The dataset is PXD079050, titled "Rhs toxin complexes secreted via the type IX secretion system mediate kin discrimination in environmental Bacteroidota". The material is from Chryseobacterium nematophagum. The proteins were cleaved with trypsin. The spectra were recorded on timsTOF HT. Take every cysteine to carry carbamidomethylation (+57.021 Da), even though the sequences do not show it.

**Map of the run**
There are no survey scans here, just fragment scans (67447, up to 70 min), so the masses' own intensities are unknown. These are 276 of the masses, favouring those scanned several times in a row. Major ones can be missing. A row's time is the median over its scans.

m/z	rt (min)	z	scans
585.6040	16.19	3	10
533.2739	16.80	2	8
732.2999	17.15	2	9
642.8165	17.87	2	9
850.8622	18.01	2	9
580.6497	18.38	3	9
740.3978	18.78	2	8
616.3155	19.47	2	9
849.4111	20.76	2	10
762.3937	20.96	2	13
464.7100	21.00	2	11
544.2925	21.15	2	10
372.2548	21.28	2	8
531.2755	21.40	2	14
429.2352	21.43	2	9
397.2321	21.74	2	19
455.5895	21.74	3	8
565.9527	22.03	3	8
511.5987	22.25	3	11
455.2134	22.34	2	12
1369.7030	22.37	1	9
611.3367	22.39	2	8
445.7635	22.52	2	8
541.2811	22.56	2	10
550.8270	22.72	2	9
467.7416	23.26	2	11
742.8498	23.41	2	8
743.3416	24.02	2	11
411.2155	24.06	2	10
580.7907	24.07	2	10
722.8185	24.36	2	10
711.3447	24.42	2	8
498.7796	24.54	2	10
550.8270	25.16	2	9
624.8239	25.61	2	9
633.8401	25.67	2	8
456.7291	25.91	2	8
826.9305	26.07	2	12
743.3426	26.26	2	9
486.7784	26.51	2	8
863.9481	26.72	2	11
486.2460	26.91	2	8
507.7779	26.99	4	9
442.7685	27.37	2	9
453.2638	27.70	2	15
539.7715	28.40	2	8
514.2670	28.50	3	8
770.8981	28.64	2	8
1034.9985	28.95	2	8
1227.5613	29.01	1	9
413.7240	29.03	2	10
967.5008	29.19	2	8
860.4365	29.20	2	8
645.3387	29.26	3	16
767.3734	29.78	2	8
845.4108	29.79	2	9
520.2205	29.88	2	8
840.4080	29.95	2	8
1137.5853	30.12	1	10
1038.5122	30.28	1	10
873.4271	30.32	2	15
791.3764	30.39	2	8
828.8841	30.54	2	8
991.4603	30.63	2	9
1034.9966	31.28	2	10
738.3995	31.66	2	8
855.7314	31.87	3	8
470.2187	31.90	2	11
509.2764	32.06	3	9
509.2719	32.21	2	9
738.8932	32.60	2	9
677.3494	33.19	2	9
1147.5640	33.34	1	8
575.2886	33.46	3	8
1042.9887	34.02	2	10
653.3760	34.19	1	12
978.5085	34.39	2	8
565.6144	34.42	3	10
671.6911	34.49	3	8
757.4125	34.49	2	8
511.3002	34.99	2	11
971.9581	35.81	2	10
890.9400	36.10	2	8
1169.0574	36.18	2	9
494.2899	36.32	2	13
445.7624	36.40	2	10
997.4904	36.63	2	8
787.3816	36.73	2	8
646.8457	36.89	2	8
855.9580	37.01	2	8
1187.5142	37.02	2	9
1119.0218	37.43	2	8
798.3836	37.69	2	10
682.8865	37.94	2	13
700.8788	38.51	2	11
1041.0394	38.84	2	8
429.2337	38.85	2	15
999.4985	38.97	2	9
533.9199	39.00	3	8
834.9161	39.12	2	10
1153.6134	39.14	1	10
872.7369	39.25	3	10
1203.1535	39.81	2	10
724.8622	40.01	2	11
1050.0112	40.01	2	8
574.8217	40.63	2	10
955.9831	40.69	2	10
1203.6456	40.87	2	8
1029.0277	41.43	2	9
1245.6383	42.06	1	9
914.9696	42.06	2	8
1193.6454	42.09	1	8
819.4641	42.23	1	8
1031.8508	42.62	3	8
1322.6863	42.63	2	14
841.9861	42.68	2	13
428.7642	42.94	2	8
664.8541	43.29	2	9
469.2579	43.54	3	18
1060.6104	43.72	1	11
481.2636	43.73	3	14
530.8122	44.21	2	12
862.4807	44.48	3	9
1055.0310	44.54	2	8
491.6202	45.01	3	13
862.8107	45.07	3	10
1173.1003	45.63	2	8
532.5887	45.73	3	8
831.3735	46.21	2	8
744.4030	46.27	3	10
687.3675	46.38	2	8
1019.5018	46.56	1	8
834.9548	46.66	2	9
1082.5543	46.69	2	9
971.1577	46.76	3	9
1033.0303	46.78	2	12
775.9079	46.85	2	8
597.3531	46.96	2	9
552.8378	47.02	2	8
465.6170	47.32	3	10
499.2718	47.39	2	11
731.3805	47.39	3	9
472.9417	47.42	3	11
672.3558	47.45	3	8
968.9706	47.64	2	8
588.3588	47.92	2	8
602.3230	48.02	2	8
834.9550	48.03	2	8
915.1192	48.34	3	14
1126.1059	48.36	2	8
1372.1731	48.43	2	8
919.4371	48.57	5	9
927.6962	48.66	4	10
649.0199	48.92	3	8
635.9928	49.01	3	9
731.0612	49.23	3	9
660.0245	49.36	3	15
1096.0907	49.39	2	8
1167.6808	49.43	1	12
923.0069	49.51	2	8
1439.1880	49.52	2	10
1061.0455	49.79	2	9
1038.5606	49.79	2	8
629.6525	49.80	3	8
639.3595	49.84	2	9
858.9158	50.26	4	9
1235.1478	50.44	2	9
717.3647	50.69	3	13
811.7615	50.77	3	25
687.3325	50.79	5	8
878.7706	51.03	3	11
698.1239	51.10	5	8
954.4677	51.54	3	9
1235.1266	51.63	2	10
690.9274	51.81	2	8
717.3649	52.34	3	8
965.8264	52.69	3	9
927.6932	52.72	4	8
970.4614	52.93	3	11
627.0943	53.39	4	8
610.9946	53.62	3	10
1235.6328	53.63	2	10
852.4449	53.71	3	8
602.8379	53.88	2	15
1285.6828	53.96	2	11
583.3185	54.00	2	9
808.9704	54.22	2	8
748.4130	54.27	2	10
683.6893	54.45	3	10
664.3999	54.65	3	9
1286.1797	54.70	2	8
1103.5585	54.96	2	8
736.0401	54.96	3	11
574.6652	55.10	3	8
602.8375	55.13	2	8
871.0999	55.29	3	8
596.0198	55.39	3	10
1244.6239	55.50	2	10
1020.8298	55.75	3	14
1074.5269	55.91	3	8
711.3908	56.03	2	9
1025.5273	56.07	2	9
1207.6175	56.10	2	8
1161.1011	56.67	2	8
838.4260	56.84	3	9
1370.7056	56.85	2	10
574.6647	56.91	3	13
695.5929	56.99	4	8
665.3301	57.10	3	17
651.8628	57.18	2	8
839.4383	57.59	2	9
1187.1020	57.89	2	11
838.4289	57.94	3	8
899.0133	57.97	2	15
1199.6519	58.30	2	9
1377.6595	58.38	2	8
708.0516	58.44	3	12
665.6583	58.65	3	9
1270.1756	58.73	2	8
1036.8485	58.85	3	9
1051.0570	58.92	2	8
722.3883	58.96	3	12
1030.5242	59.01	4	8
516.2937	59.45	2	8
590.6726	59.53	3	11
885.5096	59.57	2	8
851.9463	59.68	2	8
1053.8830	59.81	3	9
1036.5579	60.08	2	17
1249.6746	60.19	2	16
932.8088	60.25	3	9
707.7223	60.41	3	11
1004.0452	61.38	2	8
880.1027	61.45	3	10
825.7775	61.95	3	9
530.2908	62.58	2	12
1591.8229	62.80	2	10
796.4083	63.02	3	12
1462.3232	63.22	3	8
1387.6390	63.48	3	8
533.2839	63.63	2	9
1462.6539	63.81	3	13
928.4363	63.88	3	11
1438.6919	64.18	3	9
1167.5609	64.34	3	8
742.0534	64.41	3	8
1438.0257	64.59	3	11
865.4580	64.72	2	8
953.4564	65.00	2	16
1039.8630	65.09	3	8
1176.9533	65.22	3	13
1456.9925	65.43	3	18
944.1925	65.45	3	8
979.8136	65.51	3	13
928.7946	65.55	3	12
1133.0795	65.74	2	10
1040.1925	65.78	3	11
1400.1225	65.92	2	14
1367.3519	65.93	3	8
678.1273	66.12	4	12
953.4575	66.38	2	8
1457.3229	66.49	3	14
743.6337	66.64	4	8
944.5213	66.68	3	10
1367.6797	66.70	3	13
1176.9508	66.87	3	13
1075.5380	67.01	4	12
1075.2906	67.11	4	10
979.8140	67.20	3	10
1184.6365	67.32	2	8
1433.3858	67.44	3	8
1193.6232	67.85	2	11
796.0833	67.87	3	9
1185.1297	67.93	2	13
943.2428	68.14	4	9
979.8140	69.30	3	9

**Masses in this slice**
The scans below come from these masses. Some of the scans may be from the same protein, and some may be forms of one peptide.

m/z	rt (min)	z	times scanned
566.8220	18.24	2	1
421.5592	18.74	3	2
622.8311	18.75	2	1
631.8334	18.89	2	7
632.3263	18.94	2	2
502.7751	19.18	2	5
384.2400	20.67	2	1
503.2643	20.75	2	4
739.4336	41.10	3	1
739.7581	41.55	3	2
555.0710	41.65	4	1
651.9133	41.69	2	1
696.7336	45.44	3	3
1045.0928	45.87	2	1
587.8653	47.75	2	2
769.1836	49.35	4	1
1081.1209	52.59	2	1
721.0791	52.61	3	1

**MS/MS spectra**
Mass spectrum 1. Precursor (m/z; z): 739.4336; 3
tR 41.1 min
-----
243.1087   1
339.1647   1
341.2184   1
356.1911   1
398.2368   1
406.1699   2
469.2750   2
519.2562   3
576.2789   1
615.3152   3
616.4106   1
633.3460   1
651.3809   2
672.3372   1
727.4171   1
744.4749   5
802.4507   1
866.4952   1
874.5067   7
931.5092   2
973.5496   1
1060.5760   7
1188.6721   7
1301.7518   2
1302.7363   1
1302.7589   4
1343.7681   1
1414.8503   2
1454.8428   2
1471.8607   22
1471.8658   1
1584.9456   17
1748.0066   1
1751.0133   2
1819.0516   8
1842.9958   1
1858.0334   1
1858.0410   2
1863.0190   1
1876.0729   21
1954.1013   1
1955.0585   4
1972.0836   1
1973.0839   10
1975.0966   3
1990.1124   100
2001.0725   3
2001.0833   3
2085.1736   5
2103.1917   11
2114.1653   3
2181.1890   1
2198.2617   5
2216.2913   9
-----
ID: LINGAYIGILKSNDQTIVRK (99%)
Source protein: T9SS C-terminal target domain-containing protein (D1632_10965, A0A3M7LF37)
Marked peaks: 616.4106 y(5); 744.4749 y(6); 973.5496 y(8); 1060.5760 y(9); 1188.6721 y(10); 1301.7518 y(11); 651.3809 y(11)^2+; 1414.8503 y(12); 1471.8607 y(13); 1584.9456 y(14); 1748.0066 y(15); 874.5067 y(15)^2+; 1819.0516 y(16); 1876.0729 y(17); 1990.1124 y(18); 2103.1917 y(19); 341.2184 b(3); 398.2368 b(4); 469.2750 b(5); 802.4507 b(8); 1454.8428 y(13)-NH3; 1858.0410 y(17)-H2O; 1972.0836 y(18)-H2O; 1973.0839 y(18)-NH3; 2085.1736 y(19)-H2O; 615.3152 b(6)-NH3; 727.4171 b(7)-H2O; 2216.2913 precursor; 243.1087 int NGA; 356.1911 int INGA; 406.1699 int NGAY

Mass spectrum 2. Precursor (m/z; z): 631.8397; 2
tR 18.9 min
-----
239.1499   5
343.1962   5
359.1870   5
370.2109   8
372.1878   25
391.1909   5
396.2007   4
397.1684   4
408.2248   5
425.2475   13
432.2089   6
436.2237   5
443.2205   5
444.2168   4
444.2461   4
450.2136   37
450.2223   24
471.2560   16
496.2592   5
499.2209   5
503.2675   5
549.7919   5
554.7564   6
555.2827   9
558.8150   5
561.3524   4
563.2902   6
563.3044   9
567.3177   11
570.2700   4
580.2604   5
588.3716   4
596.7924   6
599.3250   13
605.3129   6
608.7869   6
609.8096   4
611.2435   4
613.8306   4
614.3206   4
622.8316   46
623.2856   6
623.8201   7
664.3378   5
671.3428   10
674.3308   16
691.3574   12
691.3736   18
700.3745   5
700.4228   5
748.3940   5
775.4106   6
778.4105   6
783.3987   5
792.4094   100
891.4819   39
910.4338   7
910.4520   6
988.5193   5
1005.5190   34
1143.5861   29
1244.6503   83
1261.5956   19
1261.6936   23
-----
ID: EKNVTQIN(+0.98)TSK (95%)
Source protein: T9SS C-terminal target domain-containing protein (D1632_10965, A0A3M7LF37)
Marked peaks: 450.2223 y(4); 563.3044 y(5); 691.3574 y(6); 792.4094 y(7); 891.4819 y(8); 1005.5190 y(9); 503.2675 y(9)^2+; 567.3177 y(10)^2+; 372.1878 b(3); 471.2560 b(4); 700.3745 b(6); 432.2089 y(4)-H2O; 674.3308 y(6)-NH3; 555.2827 b(5)-NH3; 910.4520 b(8)-H2O; 622.8316 precursor-H2O^2+; 343.1962 int TQI

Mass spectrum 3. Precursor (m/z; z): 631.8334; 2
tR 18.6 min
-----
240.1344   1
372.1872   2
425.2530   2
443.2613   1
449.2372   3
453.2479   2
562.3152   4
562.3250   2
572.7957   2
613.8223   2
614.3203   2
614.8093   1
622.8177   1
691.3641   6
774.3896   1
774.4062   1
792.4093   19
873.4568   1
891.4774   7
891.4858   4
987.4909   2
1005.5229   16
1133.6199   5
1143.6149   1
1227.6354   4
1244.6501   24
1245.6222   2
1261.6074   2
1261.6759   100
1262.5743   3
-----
Same precursor as scan 2 and at about the same time. A modification may sit on another residue here, which would move the fragments between the two sites. Recurring here: that scan's b(3), y(6), y(7), y(8) and y(9).
ID: EKNVTQ(+0.98)INTSK (99%)
Source protein: T9SS C-terminal target domain-containing protein (D1632_10965, A0A3M7LF37)
Marked peaks: 449.2372 y(4); 562.3152 y(5); 691.3641 y(6); 792.4093 y(7); 891.4774 y(8); 1005.5229 y(9); 1133.6199 y(10); 372.1872 b(3); 774.4062 y(7)-H2O; 873.4568 y(8)-H2O; 240.1344 b(2)-H2O; 453.2479 b(4)-H2O; 443.2613 int KNVT

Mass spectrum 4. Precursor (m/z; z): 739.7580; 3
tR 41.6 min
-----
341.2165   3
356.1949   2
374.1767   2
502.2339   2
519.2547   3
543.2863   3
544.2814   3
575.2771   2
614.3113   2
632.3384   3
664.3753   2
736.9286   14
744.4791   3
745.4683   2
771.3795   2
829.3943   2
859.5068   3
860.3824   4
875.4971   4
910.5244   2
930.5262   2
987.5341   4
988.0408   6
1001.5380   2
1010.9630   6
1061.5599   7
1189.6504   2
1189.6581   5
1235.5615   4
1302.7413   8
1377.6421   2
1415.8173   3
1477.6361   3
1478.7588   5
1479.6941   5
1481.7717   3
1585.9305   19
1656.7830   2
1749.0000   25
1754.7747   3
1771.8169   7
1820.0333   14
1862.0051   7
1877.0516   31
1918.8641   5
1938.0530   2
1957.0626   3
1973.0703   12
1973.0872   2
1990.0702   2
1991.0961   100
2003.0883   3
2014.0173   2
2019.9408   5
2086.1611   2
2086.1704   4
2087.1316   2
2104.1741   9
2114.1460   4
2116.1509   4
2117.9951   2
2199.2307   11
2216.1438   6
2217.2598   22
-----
Against scan 1, this peptide measures about 0.97 Da heavier. Shared peaks include scan 1's b(3) and y(6). Moved by the same mass: scan 1's y(9) to 1061.5599, y(10) to 1189.6504, y(11) to 1302.7413, y(12) to 1415.8173, y(14) to 1585.9305.
ID: LINGAYIGILKSN(+0.98)DQTIVRK (90%); or LINGAYIGILKSNDQ(+0.98)TIVRK (5%)
Source protein: T9SS C-terminal target domain-containing protein (D1632_10965, A0A3M7LF37)
Marked peaks, taking the likeliest candidate: 744.4791 y(6); 859.5068 y(7); 1061.5599 y(9); 1189.6504 y(10); 1302.7413 y(11); 1415.8173 y(12); 736.9286 y(13)^2+; 1585.9305 y(14); 1749.0000 y(15); 1820.0333 y(16); 910.5244 y(16)^2+; 1877.0516 y(17); 1991.0961 y(18); 2104.1741 y(19); 341.2165 b(3); 632.3384 b(6); 930.5262 y(17)-NH3^2+; 1973.0872 y(18)-H2O; 987.5341 y(18)-NH3^2+; 2086.1611 y(19)-H2O; 2087.1316 y(19)-NH3; 2217.2598 precursor; 356.1949 int INGA; 988.0408 y(18)-NH3^2+ 13C

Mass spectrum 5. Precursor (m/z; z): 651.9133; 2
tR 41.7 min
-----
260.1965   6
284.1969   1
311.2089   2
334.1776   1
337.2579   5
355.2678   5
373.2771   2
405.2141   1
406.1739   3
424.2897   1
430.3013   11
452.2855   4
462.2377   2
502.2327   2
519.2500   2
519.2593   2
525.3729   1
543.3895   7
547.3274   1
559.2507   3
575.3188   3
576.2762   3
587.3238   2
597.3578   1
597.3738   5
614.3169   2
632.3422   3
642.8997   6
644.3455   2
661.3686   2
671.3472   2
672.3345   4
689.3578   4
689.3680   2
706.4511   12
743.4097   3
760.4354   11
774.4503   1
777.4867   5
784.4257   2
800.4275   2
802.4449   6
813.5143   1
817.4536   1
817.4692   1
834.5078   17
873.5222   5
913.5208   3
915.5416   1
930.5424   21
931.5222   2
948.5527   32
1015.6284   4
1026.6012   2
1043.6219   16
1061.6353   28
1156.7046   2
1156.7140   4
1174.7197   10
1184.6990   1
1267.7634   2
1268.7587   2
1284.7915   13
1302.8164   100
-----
ID: KLINGAYIGILK (99%)
Source protein: T9SS C-terminal target domain-containing protein (D1632_10965, A0A3M7LF37)
Marked peaks: 260.1965 y(2); 373.2771 y(3); 430.3013 y(4); 543.3895 y(5); 706.4511 y(6); 777.4867 y(7); 834.5078 y(8); 948.5527 y(9); 1061.6353 y(10); 1174.7197 y(11); 355.2678 b(3); 597.3738 b(6); 760.4354 b(7); 873.5222 b(8); 930.5424 b(9); 1043.6219 b(10); 1156.7046 b(11); 931.5222 y(9)-NH3; 337.2579 b(3)-H2O; 452.2855 b(4)-NH3; 743.4097 b(7)-NH3; 913.5208 b(9)-NH3; 1026.6012 b(10)-NH3; 1015.6284 a(10); 642.8997 precursor-H2O^2+; 1302.8164 precursor; 284.1969 int IGI; 334.1776 int YIG; 405.2141 int GAYI; 406.1739 int NGAY

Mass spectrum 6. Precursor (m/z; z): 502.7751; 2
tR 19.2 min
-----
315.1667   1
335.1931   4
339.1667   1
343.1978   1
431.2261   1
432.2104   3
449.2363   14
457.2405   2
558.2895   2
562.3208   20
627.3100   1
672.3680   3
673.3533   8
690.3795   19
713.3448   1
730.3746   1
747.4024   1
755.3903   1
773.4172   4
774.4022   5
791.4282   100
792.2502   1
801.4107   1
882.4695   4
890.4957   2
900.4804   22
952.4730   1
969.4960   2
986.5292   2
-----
ID: NVTQINTSK (99%)
Source protein: T9SS C-terminal target domain-containing protein (D1632_10965, A0A3M7LF37)
Marked peaks: 335.1931 y(3); 449.2363 y(4); 562.3208 y(5); 690.3795 y(6); 791.4282 y(7); 890.4957 y(8); 315.1667 b(3); 431.2261 y(4)-H2O; 432.2104 y(4)-NH3; 672.3680 y(6)-H2O; 673.3533 y(6)-NH3; 773.4172 y(7)-H2O; 774.4022 y(7)-NH3; 343.1978 int TQI; 457.2405 int TQIN

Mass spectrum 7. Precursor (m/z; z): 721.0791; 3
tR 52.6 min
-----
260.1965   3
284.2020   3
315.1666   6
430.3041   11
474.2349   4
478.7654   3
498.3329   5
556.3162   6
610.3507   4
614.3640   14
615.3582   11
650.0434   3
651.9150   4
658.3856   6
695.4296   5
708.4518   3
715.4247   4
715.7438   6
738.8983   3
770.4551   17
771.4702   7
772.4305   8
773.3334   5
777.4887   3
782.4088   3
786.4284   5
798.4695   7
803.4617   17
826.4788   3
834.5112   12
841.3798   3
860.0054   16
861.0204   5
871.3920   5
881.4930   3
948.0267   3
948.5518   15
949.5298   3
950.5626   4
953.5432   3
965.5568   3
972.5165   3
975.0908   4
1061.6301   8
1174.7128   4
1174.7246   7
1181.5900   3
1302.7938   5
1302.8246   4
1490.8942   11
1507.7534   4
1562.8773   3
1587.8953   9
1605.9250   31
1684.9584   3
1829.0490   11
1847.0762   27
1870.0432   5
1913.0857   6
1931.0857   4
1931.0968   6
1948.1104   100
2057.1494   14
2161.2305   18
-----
Against scan 5, the neutral mass is about 858.40 Da heavier. Shared peaks include that scan's y(2), y(4), y(7), y(8), y(9), y(10) and y(11).
ID: NVTQIN(+0.98)TSKLINGAYIGILK (99%)
Source protein: T9SS C-terminal target domain-containing protein (D1632_10965, A0A3M7LF37)
Marked peaks: 260.1965 y(2); 430.3041 y(4); 777.4887 y(7); 834.5112 y(8); 948.5518 y(9); 1061.6301 y(10); 1174.7246 y(11); 1302.8246 y(12); 651.9150 y(12)^2+; 695.4296 y(13)^2+; 1490.8942 y(14); 1605.9250 y(15); 803.4617 y(15)^2+; 860.0054 y(16)^2+; 1847.0762 y(17); 1948.1104 y(18); 650.0434 y(18)^3+; 315.1666 b(3); 556.3162 b(5); 1587.8953 y(15)-H2O; 1829.0490 y(17)-H2O; 1931.0857 y(18)-NH3; 965.5568 y(18)-H2O^2+; 2161.2305 precursor

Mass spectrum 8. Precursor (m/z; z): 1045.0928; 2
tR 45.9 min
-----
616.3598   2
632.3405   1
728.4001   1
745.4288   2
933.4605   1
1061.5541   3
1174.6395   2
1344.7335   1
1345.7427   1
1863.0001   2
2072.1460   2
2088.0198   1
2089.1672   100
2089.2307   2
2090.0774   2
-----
Compared with scan 4, this peptide measures about 128.08 Da lighter. Recurring here: that scan's b(6). Shifted by that mass: that scan's y(9) to 933.4605 (y(8) here), y(10) to 1061.5541 (y(9) here), y(11) to 1174.6395 (y(10) here), y(18) to 1863.0001 (y(17) here).
ID: LINGAYIGILKSNDQ(+0.98)TIVR (50%); or LINGAYIGILKSN(+0.98)DQTIVR (35%); or something else (15%)
Source protein: T9SS C-terminal target domain-containing protein (D1632_10965, A0A3M7LF37)
Marked peaks, taking the likeliest candidate: 933.4605 y(8); 1061.5541 y(9); 1174.6395 y(10); 1344.7335 y(12); 1863.0001 y(17); 632.3405 b(6); 745.4288 b(7); 728.4001 b(7)-NH3; 2089.1672 precursor; 1345.7427 y(12) 13C

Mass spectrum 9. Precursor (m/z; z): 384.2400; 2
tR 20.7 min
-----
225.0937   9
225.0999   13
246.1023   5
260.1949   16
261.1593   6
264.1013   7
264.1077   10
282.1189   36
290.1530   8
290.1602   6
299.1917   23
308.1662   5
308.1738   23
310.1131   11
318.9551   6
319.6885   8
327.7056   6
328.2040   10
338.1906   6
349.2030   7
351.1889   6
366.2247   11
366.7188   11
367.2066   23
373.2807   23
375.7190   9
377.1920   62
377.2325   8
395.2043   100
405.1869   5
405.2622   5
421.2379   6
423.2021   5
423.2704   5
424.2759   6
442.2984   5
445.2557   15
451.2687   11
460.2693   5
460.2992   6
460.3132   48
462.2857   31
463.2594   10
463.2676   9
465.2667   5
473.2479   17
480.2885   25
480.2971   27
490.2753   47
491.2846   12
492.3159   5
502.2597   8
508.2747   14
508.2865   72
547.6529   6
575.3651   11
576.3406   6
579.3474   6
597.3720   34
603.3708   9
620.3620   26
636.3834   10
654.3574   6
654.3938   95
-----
ID: LGHSLIK (98%)
Source protein: T9SS C-terminal target domain-containing protein (D1632_10965, A0A3M7LF37)
Marked peaks: 260.1949 y(2); 373.2807 y(3); 460.3132 y(4); 597.3720 y(5); 299.1917 y(5)^2+; 654.3938 y(6); 327.7056 y(6)^2+; 308.1738 b(3); 395.2043 b(4); 508.2865 b(5); 442.2984 y(4)-H2O; 636.3834 y(6)-H2O; 290.1602 b(3)-H2O; 377.1920 b(4)-H2O; 490.2753 b(5)-H2O; 603.3708 b(6)-H2O; 367.2066 a(4); 225.0999 int HS; 264.1077 int GHS-H2O; 282.1189 int GHS; 451.2687 int HSLI

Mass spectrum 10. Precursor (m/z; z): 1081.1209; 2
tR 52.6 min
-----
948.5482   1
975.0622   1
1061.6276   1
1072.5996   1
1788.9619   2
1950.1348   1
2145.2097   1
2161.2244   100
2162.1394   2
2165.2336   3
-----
ID: NVTQ(+0.98)INTSKLINGAYIGILK (20%); or N(+0.98)VTQINTSKLINGAYIGILK (15%); or NVTQIN(+0.98)TSKLINGAYIGILK (15%); or NVTQINTSKLINGAYIGILK as its M+1 isotope (5%); or something else (45%)
Source protein: T9SS C-terminal target domain-containing protein (D1632_10965, A0A3M7LF37), if the peptide is right
Marked peaks, taking the likeliest candidate: 948.5482 y(9); 1061.6276 y(10); 1788.9619 b(17); 1072.5996 precursor-NH3^2+; 2161.2244 precursor

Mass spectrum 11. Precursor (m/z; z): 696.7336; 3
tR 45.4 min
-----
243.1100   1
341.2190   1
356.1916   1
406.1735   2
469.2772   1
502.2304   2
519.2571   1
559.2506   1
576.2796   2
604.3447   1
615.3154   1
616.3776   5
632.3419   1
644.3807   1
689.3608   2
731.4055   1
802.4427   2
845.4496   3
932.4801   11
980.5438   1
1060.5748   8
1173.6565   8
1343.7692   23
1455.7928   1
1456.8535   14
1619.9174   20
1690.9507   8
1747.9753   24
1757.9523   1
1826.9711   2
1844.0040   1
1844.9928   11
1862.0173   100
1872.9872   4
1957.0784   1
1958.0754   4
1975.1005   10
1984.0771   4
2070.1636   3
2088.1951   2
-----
Compared with scan 1, this peptide measures about 128.10 Da lighter. Recurring here: scan 1's b(3), b(5) and b(8). Shifted by that mass: scan 1's y(6) to 616.3776 (y(5) here), y(8) to 845.4496 (y(7) here), y(9) to 932.4801 (y(8) here), y(10) to 1060.5748 (y(9) here), y(11) to 1173.6565 (y(10) here).
ID: LINGAYIGILKSNDQTIVR (99%)
Source protein: T9SS C-terminal target domain-containing protein (D1632_10965, A0A3M7LF37)
Marked peaks: 616.3776 y(5); 731.4055 y(6); 845.4496 y(7); 932.4801 y(8); 1060.5748 y(9); 1173.6565 y(10); 1343.7692 y(12); 1456.8535 y(13); 1619.9174 y(14); 1690.9507 y(15); 1747.9753 y(16); 1862.0173 y(17); 1975.1005 y(18); 341.2190 b(3); 469.2772 b(5); 632.3419 b(6); 802.4427 b(8); 1844.0040 y(17)-H2O; 1844.9928 y(17)-NH3; 1957.0784 y(18)-H2O; 1958.0754 y(18)-NH3; 615.3154 b(6)-NH3; 1455.7928 b(14)-NH3; 604.3447 a(6); 2088.1951 precursor; 243.1100 int NGA; 356.1916 int INGA; 406.1735 int NGAY

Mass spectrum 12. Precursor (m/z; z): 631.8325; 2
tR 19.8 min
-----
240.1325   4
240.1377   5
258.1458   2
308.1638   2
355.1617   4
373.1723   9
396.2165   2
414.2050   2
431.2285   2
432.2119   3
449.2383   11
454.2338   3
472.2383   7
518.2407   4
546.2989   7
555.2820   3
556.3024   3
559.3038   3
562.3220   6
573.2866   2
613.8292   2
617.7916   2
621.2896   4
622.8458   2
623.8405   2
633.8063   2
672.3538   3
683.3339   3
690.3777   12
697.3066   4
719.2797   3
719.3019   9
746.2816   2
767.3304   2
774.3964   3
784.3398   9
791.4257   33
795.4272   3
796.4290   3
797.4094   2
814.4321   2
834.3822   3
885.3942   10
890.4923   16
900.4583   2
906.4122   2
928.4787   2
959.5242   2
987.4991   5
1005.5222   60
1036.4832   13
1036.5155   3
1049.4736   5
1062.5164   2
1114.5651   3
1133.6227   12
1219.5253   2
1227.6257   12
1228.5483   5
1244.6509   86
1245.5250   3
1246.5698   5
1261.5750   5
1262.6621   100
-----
The same precursor as scan 3. A modification may sit on another residue here, which would move the fragments between the two sites. Shared peaks include scan 3's y(4), y(5), y(9) and y(10).
ID: EKN(+0.98)VTQINTSK (99%)
Source protein: T9SS C-terminal target domain-containing protein (D1632_10965, A0A3M7LF37)
Marked peaks: 449.2383 y(4); 562.3220 y(5); 690.3777 y(6); 791.4257 y(7); 396.2165 y(7)^2+; 890.4923 y(8); 1005.5222 y(9); 1133.6227 y(10); 258.1458 b(2); 373.1723 b(3); 472.2383 b(4); 573.2866 b(5); 814.4321 b(7); 928.4787 b(8); 431.2285 y(4)-H2O; 432.2119 y(4)-NH3; 774.3964 y(7)-NH3; 987.4991 y(9)-H2O; 240.1325 b(2)-H2O; 355.1617 b(3)-H2O; 454.2338 b(4)-H2O; 555.2820 b(5)-H2O; 683.3339 b(6)-H2O; 796.4290 b(7)-H2O; 797.4094 b(7)-NH3; 1262.6621 precursor

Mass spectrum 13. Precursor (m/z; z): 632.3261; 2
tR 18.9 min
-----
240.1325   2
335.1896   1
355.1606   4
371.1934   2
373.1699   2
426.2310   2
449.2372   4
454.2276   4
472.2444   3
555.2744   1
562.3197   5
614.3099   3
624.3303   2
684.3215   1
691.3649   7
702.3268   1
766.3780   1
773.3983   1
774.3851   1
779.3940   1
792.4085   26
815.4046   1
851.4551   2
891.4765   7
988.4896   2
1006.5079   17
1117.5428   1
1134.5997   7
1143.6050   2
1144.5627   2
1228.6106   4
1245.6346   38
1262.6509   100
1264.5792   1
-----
Compared with scan 2, the neutral mass is about 0.97 Da heavier. Shared peaks include that scan's y(6), y(7) and y(8). Shifted by that mass: that scan's b(3) to 373.1699, y(9) to 1006.5079.
ID: EKN(+0.98)VTQ(+0.98)INTSK (99%)
Source protein: T9SS C-terminal target domain-containing protein (D1632_10965, A0A3M7LF37)
Marked peaks: 335.1896 y(3); 449.2372 y(4); 562.3197 y(5); 691.3649 y(6); 792.4085 y(7); 891.4765 y(8); 1006.5079 y(9); 1134.5997 y(10); 373.1699 b(3); 472.2444 b(4); 702.3268 b(6); 815.4046 b(7); 1117.5428 b(10); 774.3851 y(7)-H2O; 988.4896 y(9)-H2O; 240.1325 b(2)-H2O; 355.1606 b(3)-H2O; 454.2276 b(4)-H2O; 555.2744 b(5)-H2O; 684.3215 b(6)-H2O

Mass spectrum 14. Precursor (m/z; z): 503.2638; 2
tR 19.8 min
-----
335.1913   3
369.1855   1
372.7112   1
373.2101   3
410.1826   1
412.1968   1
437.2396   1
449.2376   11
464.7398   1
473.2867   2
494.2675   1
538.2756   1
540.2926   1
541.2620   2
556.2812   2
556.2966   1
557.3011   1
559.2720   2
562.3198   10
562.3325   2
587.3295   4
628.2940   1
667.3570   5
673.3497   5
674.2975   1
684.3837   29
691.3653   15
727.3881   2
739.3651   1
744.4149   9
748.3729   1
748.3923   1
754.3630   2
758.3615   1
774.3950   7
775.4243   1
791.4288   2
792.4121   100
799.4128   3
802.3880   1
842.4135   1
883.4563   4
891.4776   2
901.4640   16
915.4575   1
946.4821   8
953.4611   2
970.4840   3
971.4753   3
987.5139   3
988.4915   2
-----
Relative to scan 6, the neutral mass is about 0.98 Da heavier. Recurring here: scan 6's y(3), y(4) and y(5). Shifted by that mass: that scan's y(6) to 691.3653, y(7) to 792.4121, y(8) to 891.4776.
ID: NVTQ(+0.98)INTSK (99%)
Source protein: T9SS C-terminal target domain-containing protein (D1632_10965, A0A3M7LF37)
Marked peaks: 335.1913 y(3); 449.2376 y(4); 562.3198 y(5); 691.3653 y(6); 792.4121 y(7); 891.4776 y(8); 557.3011 b(5); 673.3497 y(6)-H2O; 774.3950 y(7)-H2O; 437.2396 y(8)-H2O^2+; 754.3630 b(7)-H2O; 494.2675 precursor-H2O^2+

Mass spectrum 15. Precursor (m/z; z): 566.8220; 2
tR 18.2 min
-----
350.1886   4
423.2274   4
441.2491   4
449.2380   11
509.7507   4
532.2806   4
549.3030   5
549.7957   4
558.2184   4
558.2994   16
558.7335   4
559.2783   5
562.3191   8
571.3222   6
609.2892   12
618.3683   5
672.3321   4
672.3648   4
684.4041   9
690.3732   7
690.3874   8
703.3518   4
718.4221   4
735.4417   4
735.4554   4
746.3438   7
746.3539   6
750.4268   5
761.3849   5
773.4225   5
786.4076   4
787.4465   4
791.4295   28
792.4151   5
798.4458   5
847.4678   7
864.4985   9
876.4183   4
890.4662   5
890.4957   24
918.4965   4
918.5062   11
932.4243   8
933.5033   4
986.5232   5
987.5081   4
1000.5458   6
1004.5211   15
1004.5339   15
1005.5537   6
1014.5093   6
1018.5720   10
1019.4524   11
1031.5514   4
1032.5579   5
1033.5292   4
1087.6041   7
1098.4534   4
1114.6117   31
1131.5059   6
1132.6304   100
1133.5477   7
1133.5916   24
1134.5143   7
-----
Relative to scan 6, the neutral mass is about 128.09 Da heavier. The peaks in common include that scan's y(4), y(5), y(6), y(7) and y(8).
ID: KNVTQINTSK (99%)
Source protein: T9SS C-terminal target domain-containing protein (D1632_10965, A0A3M7LF37)
Marked peaks: 449.2380 y(4); 562.3191 y(5); 690.3732 y(6); 791.4295 y(7); 890.4957 y(8); 1004.5339 y(9); 571.3222 b(5); 684.4041 b(6); 798.4458 b(7); 986.5232 b(9); 672.3648 y(6)-H2O; 773.4225 y(7)-H2O; 987.5081 y(9)-NH3; 441.2491 b(8)-H2O^2+; 558.2994 precursor-NH3^2+; 1132.6304 precursor

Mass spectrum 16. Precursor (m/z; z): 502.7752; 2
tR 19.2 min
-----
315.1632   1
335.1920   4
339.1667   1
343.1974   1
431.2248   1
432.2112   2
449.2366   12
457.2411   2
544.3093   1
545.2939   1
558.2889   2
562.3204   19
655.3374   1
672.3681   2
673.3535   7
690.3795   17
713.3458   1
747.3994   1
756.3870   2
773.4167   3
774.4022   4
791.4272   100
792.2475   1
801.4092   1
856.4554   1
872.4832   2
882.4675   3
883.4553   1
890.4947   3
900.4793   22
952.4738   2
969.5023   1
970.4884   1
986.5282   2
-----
The same precursor as scan 6 and at about the same time. The peaks in common include scan 6's b(3), y(3), y(4), y(5), y(6), y(7) and y(8).
ID: NVTQINTSK (99%)
Source protein: T9SS C-terminal target domain-containing protein (D1632_10965, A0A3M7LF37)
Marked peaks: 335.1920 y(3); 449.2366 y(4); 562.3204 y(5); 690.3795 y(6); 791.4272 y(7); 890.4947 y(8); 315.1632 b(3); 431.2248 y(4)-H2O; 432.2112 y(4)-NH3; 544.3093 y(5)-H2O; 545.2939 y(5)-NH3; 672.3681 y(6)-H2O; 673.3535 y(6)-NH3; 773.4167 y(7)-H2O; 774.4022 y(7)-NH3; 872.4832 y(8)-H2O; 343.1974 int TQI; 457.2411 int TQIN

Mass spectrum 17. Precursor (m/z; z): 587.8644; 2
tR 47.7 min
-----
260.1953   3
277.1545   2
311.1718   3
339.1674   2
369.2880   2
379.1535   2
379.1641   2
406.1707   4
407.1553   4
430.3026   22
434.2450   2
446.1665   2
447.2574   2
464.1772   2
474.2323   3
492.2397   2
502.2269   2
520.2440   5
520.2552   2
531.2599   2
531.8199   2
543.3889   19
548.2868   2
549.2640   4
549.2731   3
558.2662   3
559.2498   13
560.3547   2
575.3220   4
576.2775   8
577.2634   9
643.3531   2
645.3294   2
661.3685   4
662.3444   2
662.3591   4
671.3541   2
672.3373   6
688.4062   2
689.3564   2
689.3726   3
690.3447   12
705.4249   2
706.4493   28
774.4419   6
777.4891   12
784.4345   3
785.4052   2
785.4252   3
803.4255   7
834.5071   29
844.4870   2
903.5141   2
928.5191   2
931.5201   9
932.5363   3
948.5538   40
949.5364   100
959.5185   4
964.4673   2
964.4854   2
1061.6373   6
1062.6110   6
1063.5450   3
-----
Relative to scan 5, the neutral mass is about 128.10 Da lighter. Recurring here: scan 5's y(2), y(4), y(5), y(6), y(7), y(8), y(9) and y(10).
ID: LINGAYIGILK (99%)
Source protein: T9SS C-terminal target domain-containing protein (D1632_10965, A0A3M7LF37)
Marked peaks: 260.1953 y(2); 430.3026 y(4); 543.3889 y(5); 706.4493 y(6); 777.4891 y(7); 834.5071 y(8); 948.5538 y(9); 1061.6373 y(10); 931.5201 y(9)-NH3; 784.4345 b(8)-H2O; 785.4252 b(8)-NH3; 406.1707 int NGAY; 447.2574 int YIGI

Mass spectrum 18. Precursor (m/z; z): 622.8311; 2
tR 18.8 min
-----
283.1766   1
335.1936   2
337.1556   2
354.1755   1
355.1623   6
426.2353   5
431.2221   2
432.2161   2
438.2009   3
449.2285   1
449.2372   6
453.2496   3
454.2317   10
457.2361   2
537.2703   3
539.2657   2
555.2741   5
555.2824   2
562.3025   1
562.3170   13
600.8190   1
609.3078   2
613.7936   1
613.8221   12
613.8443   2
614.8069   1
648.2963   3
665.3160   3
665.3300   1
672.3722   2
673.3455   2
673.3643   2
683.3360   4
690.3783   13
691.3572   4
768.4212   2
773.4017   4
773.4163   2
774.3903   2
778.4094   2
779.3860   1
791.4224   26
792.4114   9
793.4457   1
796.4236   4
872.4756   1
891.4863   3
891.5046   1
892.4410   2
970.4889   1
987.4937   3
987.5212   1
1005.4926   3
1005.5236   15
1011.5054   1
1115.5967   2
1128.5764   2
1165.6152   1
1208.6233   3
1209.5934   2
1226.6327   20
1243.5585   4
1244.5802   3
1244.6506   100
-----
Relative to scan 12, this peptide measures about 18.00 Da lighter. Recurring here: that scan's y(4), y(5), y(6) and y(7). Shifted by that mass: that scan's b(3) to 355.1623, b(4) to 454.2317, b(5) to 555.2741, b(7) to 796.4236, y(9) to 987.5212.
ID: EKN(-17.03)VTQINTSK (75%); or something else (25%)
Source protein: T9SS C-terminal target domain-containing protein (D1632_10965, A0A3M7LF37), if the peptide is right
Marked peaks: 335.1936 y(3); 449.2372 y(4); 562.3170 y(5); 690.3783 y(6); 791.4224 y(7); 987.5212 y(9); 1115.5967 y(10); 355.1623 b(3); 454.2317 b(4); 555.2741 b(5); 683.3360 b(6); 796.4236 b(7); 1011.5054 b(9); 431.2221 y(4)-H2O; 432.2161 y(4)-NH3; 672.3722 y(6)-H2O; 673.3455 y(6)-NH3; 773.4163 y(7)-H2O; 774.3903 y(7)-NH3; 872.4756 y(8)-H2O; 970.4889 y(9)-NH3; 337.1556 b(3)-H2O; 537.2703 b(5)-H2O; 665.3300 b(6)-H2O; 778.4094 b(7)-H2O; 779.3860 b(7)-NH3; 892.4410 b(8)-H2O; 426.2353 a(4); 768.4212 a(7); 613.8221 precursor-H2O^2+; 1244.6506 precursor

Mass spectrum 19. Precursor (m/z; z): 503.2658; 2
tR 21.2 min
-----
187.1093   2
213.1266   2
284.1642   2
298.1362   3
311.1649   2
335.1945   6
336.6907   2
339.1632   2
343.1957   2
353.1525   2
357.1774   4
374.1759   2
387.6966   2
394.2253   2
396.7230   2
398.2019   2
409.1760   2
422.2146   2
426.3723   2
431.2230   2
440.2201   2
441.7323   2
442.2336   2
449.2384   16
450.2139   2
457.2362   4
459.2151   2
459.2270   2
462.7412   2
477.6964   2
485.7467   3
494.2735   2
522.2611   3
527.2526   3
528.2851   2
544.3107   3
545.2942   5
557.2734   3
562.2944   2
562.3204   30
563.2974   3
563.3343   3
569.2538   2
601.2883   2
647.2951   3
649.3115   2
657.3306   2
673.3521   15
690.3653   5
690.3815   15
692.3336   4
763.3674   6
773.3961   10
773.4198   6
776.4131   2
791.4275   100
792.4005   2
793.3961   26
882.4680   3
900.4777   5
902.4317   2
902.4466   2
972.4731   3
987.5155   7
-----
Same precursor as scan 14. A modification may sit on another residue here, which would move the fragments between the two sites. The peaks in common include that scan's y(3), y(4) and y(5).
ID: N(+0.98)VTQINTSK (98%)
Source protein: T9SS C-terminal target domain-containing protein (D1632_10965, A0A3M7LF37)
Marked peaks: 335.1945 y(3); 449.2384 y(4); 562.3204 y(5); 690.3815 y(6); 791.4275 y(7); 431.2230 y(4)-H2O; 544.3107 y(5)-H2O; 545.2942 y(5)-NH3; 673.3521 y(6)-NH3; 336.6907 y(6)-H2O^2+; 773.4198 y(7)-H2O; 187.1093 a(2)

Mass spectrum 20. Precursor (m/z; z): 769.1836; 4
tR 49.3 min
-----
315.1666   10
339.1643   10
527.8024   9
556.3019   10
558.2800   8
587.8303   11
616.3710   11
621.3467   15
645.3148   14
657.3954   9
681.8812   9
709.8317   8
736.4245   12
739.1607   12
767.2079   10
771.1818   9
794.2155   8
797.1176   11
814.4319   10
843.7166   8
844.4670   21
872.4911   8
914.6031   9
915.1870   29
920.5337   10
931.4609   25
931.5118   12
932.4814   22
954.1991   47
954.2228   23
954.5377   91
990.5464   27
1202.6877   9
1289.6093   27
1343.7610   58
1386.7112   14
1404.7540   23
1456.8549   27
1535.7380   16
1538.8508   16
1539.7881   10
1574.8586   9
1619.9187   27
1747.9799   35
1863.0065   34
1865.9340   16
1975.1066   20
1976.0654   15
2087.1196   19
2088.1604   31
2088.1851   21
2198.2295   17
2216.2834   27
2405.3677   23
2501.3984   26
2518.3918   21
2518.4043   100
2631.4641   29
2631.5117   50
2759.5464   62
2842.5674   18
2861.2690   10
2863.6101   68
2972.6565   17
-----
Relative to scan 11, this peptide measures about 985.53 Da heavier. Recurring here: scan 11's y(5), y(8), y(12), y(13), y(14), y(16) and y(18).
ID: NVTQINTSKLINGAYIGILKSNDQTIVR (99%)
Source protein: T9SS C-terminal target domain-containing protein (D1632_10965, A0A3M7LF37)
Marked peaks: 616.3710 y(5); 932.4814 y(8); 1343.7610 y(12); 1456.8549 y(13); 1619.9187 y(14); 1747.9799 y(16); 931.5118 y(17)^2+; 621.3467 y(17)^3+; 1975.1066 y(18); 2088.1851 y(19); 2216.2834 y(20); 1202.6877 y(22)^2+; 2518.4043 y(23); 2631.4641 y(24); 2759.5464 y(25); 920.5337 y(25)^3+; 954.1991 y(26)^3+; 315.1666 b(3); 556.3019 b(5); 2501.3984 y(23)-NH3; 2842.5674 y(26)-H2O; 954.5377 y(26)^3+ 13C

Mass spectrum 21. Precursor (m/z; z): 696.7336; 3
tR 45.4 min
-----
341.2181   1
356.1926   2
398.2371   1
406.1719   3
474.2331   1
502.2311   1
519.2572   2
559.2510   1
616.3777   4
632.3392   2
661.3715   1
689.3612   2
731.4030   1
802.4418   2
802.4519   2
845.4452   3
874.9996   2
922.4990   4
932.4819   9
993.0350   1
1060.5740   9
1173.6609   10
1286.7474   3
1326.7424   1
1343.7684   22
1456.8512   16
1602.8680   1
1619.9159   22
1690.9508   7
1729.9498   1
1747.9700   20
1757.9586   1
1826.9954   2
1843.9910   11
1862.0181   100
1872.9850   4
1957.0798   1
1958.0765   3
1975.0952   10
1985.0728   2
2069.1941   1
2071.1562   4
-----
Same precursor as scan 11 and at about the same time. The peaks in common include that scan's y(10), y(12), y(13), y(14), y(15), y(16), y(17) and y(18).
ID: LINGAYIGILKSNDQTIVR (99%)
Source protein: T9SS C-terminal target domain-containing protein (D1632_10965, A0A3M7LF37)
Marked peaks: 616.3777 y(5); 731.4030 y(6); 845.4452 y(7); 932.4819 y(8); 1060.5740 y(9); 1173.6609 y(10); 1286.7474 y(11); 1343.7684 y(12); 1456.8512 y(13); 1619.9159 y(14); 1690.9508 y(15); 1747.9700 y(16); 1862.0181 y(17); 1975.0952 y(18); 341.2181 b(3); 398.2371 b(4); 632.3392 b(6); 802.4418 b(8); 1326.7424 y(12)-NH3; 1602.8680 y(14)-NH3; 1729.9498 y(16)-H2O; 1843.9910 y(17)-H2O; 922.4990 y(17)-H2O^2+; 1957.0798 y(18)-H2O; 1958.0765 y(18)-NH3; 356.1926 int INGA; 406.1719 int NGAY

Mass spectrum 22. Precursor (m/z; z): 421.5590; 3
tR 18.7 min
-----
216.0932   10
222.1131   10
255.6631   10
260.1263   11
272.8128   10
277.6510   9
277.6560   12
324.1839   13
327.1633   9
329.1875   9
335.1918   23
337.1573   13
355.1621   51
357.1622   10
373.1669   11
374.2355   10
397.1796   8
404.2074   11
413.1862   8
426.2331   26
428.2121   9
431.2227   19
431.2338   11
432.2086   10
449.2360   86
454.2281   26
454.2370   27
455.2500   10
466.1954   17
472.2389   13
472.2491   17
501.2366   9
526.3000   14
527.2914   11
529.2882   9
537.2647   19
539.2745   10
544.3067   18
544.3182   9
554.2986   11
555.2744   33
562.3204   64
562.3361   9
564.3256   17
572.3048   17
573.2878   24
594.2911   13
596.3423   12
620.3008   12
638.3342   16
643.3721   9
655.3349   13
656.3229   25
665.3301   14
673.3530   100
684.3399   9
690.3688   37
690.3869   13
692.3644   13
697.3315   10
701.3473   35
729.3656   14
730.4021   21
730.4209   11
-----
The same neutral mass as scan 12, in a different charge state. Shared peaks include that scan's b(3), b(4), b(5), y(4), y(5) and y(6).
ID: EKN(+0.98)VTQINTSK (98%)
Source protein: T9SS C-terminal target domain-containing protein (D1632_10965, A0A3M7LF37)
Marked peaks: 335.1918 y(3); 449.2360 y(4); 562.3204 y(5); 690.3869 y(6); 373.1669 b(3); 472.2389 b(4); 573.2878 b(5); 701.3473 b(6); 431.2227 y(4)-H2O; 432.2086 y(4)-NH3; 544.3067 y(5)-H2O; 673.3530 y(6)-NH3; 355.1621 b(3)-H2O; 454.2281 b(4)-H2O; 555.2744 b(5)-H2O

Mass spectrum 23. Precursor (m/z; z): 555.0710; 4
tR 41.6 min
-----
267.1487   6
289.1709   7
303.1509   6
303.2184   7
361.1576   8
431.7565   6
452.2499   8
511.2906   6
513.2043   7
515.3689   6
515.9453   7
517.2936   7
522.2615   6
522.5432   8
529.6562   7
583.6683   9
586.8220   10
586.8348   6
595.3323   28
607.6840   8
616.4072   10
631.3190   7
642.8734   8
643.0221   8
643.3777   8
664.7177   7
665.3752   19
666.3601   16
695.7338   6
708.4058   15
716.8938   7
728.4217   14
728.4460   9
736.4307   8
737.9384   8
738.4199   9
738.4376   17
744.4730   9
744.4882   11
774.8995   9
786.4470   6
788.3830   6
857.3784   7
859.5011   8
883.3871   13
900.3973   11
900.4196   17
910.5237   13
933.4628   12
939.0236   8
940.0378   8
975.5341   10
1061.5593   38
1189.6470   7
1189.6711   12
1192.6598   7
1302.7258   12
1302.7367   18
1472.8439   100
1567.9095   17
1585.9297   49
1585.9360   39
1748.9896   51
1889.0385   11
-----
The same neutral mass as scan 4, at another charge and at about the same time. The peaks in common include scan 4's y(6), y(7), y(9), y(10), y(11), y(14), y(15) and y(16)^2+.
ID: LINGAYIGILKSN(+0.98)DQTIVRK (95%)
Source protein: T9SS C-terminal target domain-containing protein (D1632_10965, A0A3M7LF37)
Marked peaks: 303.2184 y(2); 515.3689 y(4); 616.4072 y(5); 744.4730 y(6); 859.5011 y(7); 1061.5593 y(9); 1189.6470 y(10); 595.3323 y(10)^2+; 1302.7367 y(11); 708.4058 y(12)^2+; 1472.8439 y(13); 1585.9297 y(14); 1748.9896 y(15); 583.6683 y(15)^3+; 910.5237 y(16)^2+; 939.0236 y(17)^2+; 586.8220 y(10)-NH3^2+; 642.8734 y(11)-H2O^2+; 728.4217 y(13)-NH3^2+; 1567.9095 y(14)-H2O; 452.2499 b(5)-NH3; 643.3777 y(11)-H2O^2+ 13C

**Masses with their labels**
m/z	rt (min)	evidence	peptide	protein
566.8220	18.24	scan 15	KNVTQINTSK	T9SS C-terminal target domain-containing protein (A0A3M7LF37)
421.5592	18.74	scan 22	EKN(+0.98)VTQINTSK	T9SS C-terminal target domain-containing protein (A0A3M7LF37)
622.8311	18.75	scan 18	EKN(-17.03)VTQINTSK (uncertain)	T9SS C-terminal target domain-containing protein (A0A3M7LF37), if the peptide is right
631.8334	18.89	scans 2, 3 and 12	EKN(+0.98)VTQINTSK	T9SS C-terminal target domain-containing protein (A0A3M7LF37)
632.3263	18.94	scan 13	EKN(+0.98)VTQ(+0.98)INTSK	T9SS C-terminal target domain-containing protein (A0A3M7LF37)
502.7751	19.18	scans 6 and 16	NVTQINTSK	T9SS C-terminal target domain-containing protein (A0A3M7LF37)
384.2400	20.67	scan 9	LGHSLIK	T9SS C-terminal target domain-containing protein (A0A3M7LF37)
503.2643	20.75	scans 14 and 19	NVTQ(+0.98)INTSK	T9SS C-terminal target domain-containing protein (A0A3M7LF37)
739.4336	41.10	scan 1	LINGAYIGILKSNDQTIVRK	T9SS C-terminal target domain-containing protein (A0A3M7LF37)
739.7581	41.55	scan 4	LINGAYIGILKSN(+0.98)DQTIVRK (site uncertain)	T9SS C-terminal target domain-containing protein (A0A3M7LF37)
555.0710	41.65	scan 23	LINGAYIGILKSN(+0.98)DQTIVRK	T9SS C-terminal target domain-containing protein (A0A3M7LF37)
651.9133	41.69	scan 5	KLINGAYIGILK	T9SS C-terminal target domain-containing protein (A0A3M7LF37)
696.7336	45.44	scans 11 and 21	LINGAYIGILKSNDQTIVR	T9SS C-terminal target domain-containing protein (A0A3M7LF37)
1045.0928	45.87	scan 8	LINGAYIGILKSNDQ(+0.98)TIVR (site uncertain)	T9SS C-terminal target domain-containing protein (A0A3M7LF37)
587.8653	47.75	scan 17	LINGAYIGILK	T9SS C-terminal target domain-containing protein (A0A3M7LF37)
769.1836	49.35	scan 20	NVTQINTSKLINGAYIGILKSNDQTIVR	T9SS C-terminal target domain-containing protein (A0A3M7LF37)
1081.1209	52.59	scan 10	NVTQ(+0.98)INTSKLINGAYIGILK (only a guess)	T9SS C-terminal target domain-containing protein (A0A3M7LF37), if the peptide is right
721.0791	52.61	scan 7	NVTQIN(+0.98)TSKLINGAYIGILK	T9SS C-terminal target domain-containing protein (A0A3M7LF37)

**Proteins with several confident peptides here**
- Scans 1, 2, 3, 4, 5, 6, 7, 8, 9, 11, 12, 13, 14, 15, 16, 17, 19, 20, 21, 22 and 23: 10 peptides of T9SS C-terminal target domain-containing protein (D1632_10965, A0A3M7LF37). These scans cover residues 351-388 of its 393 residues. Scans 10 and 18 may belong here too.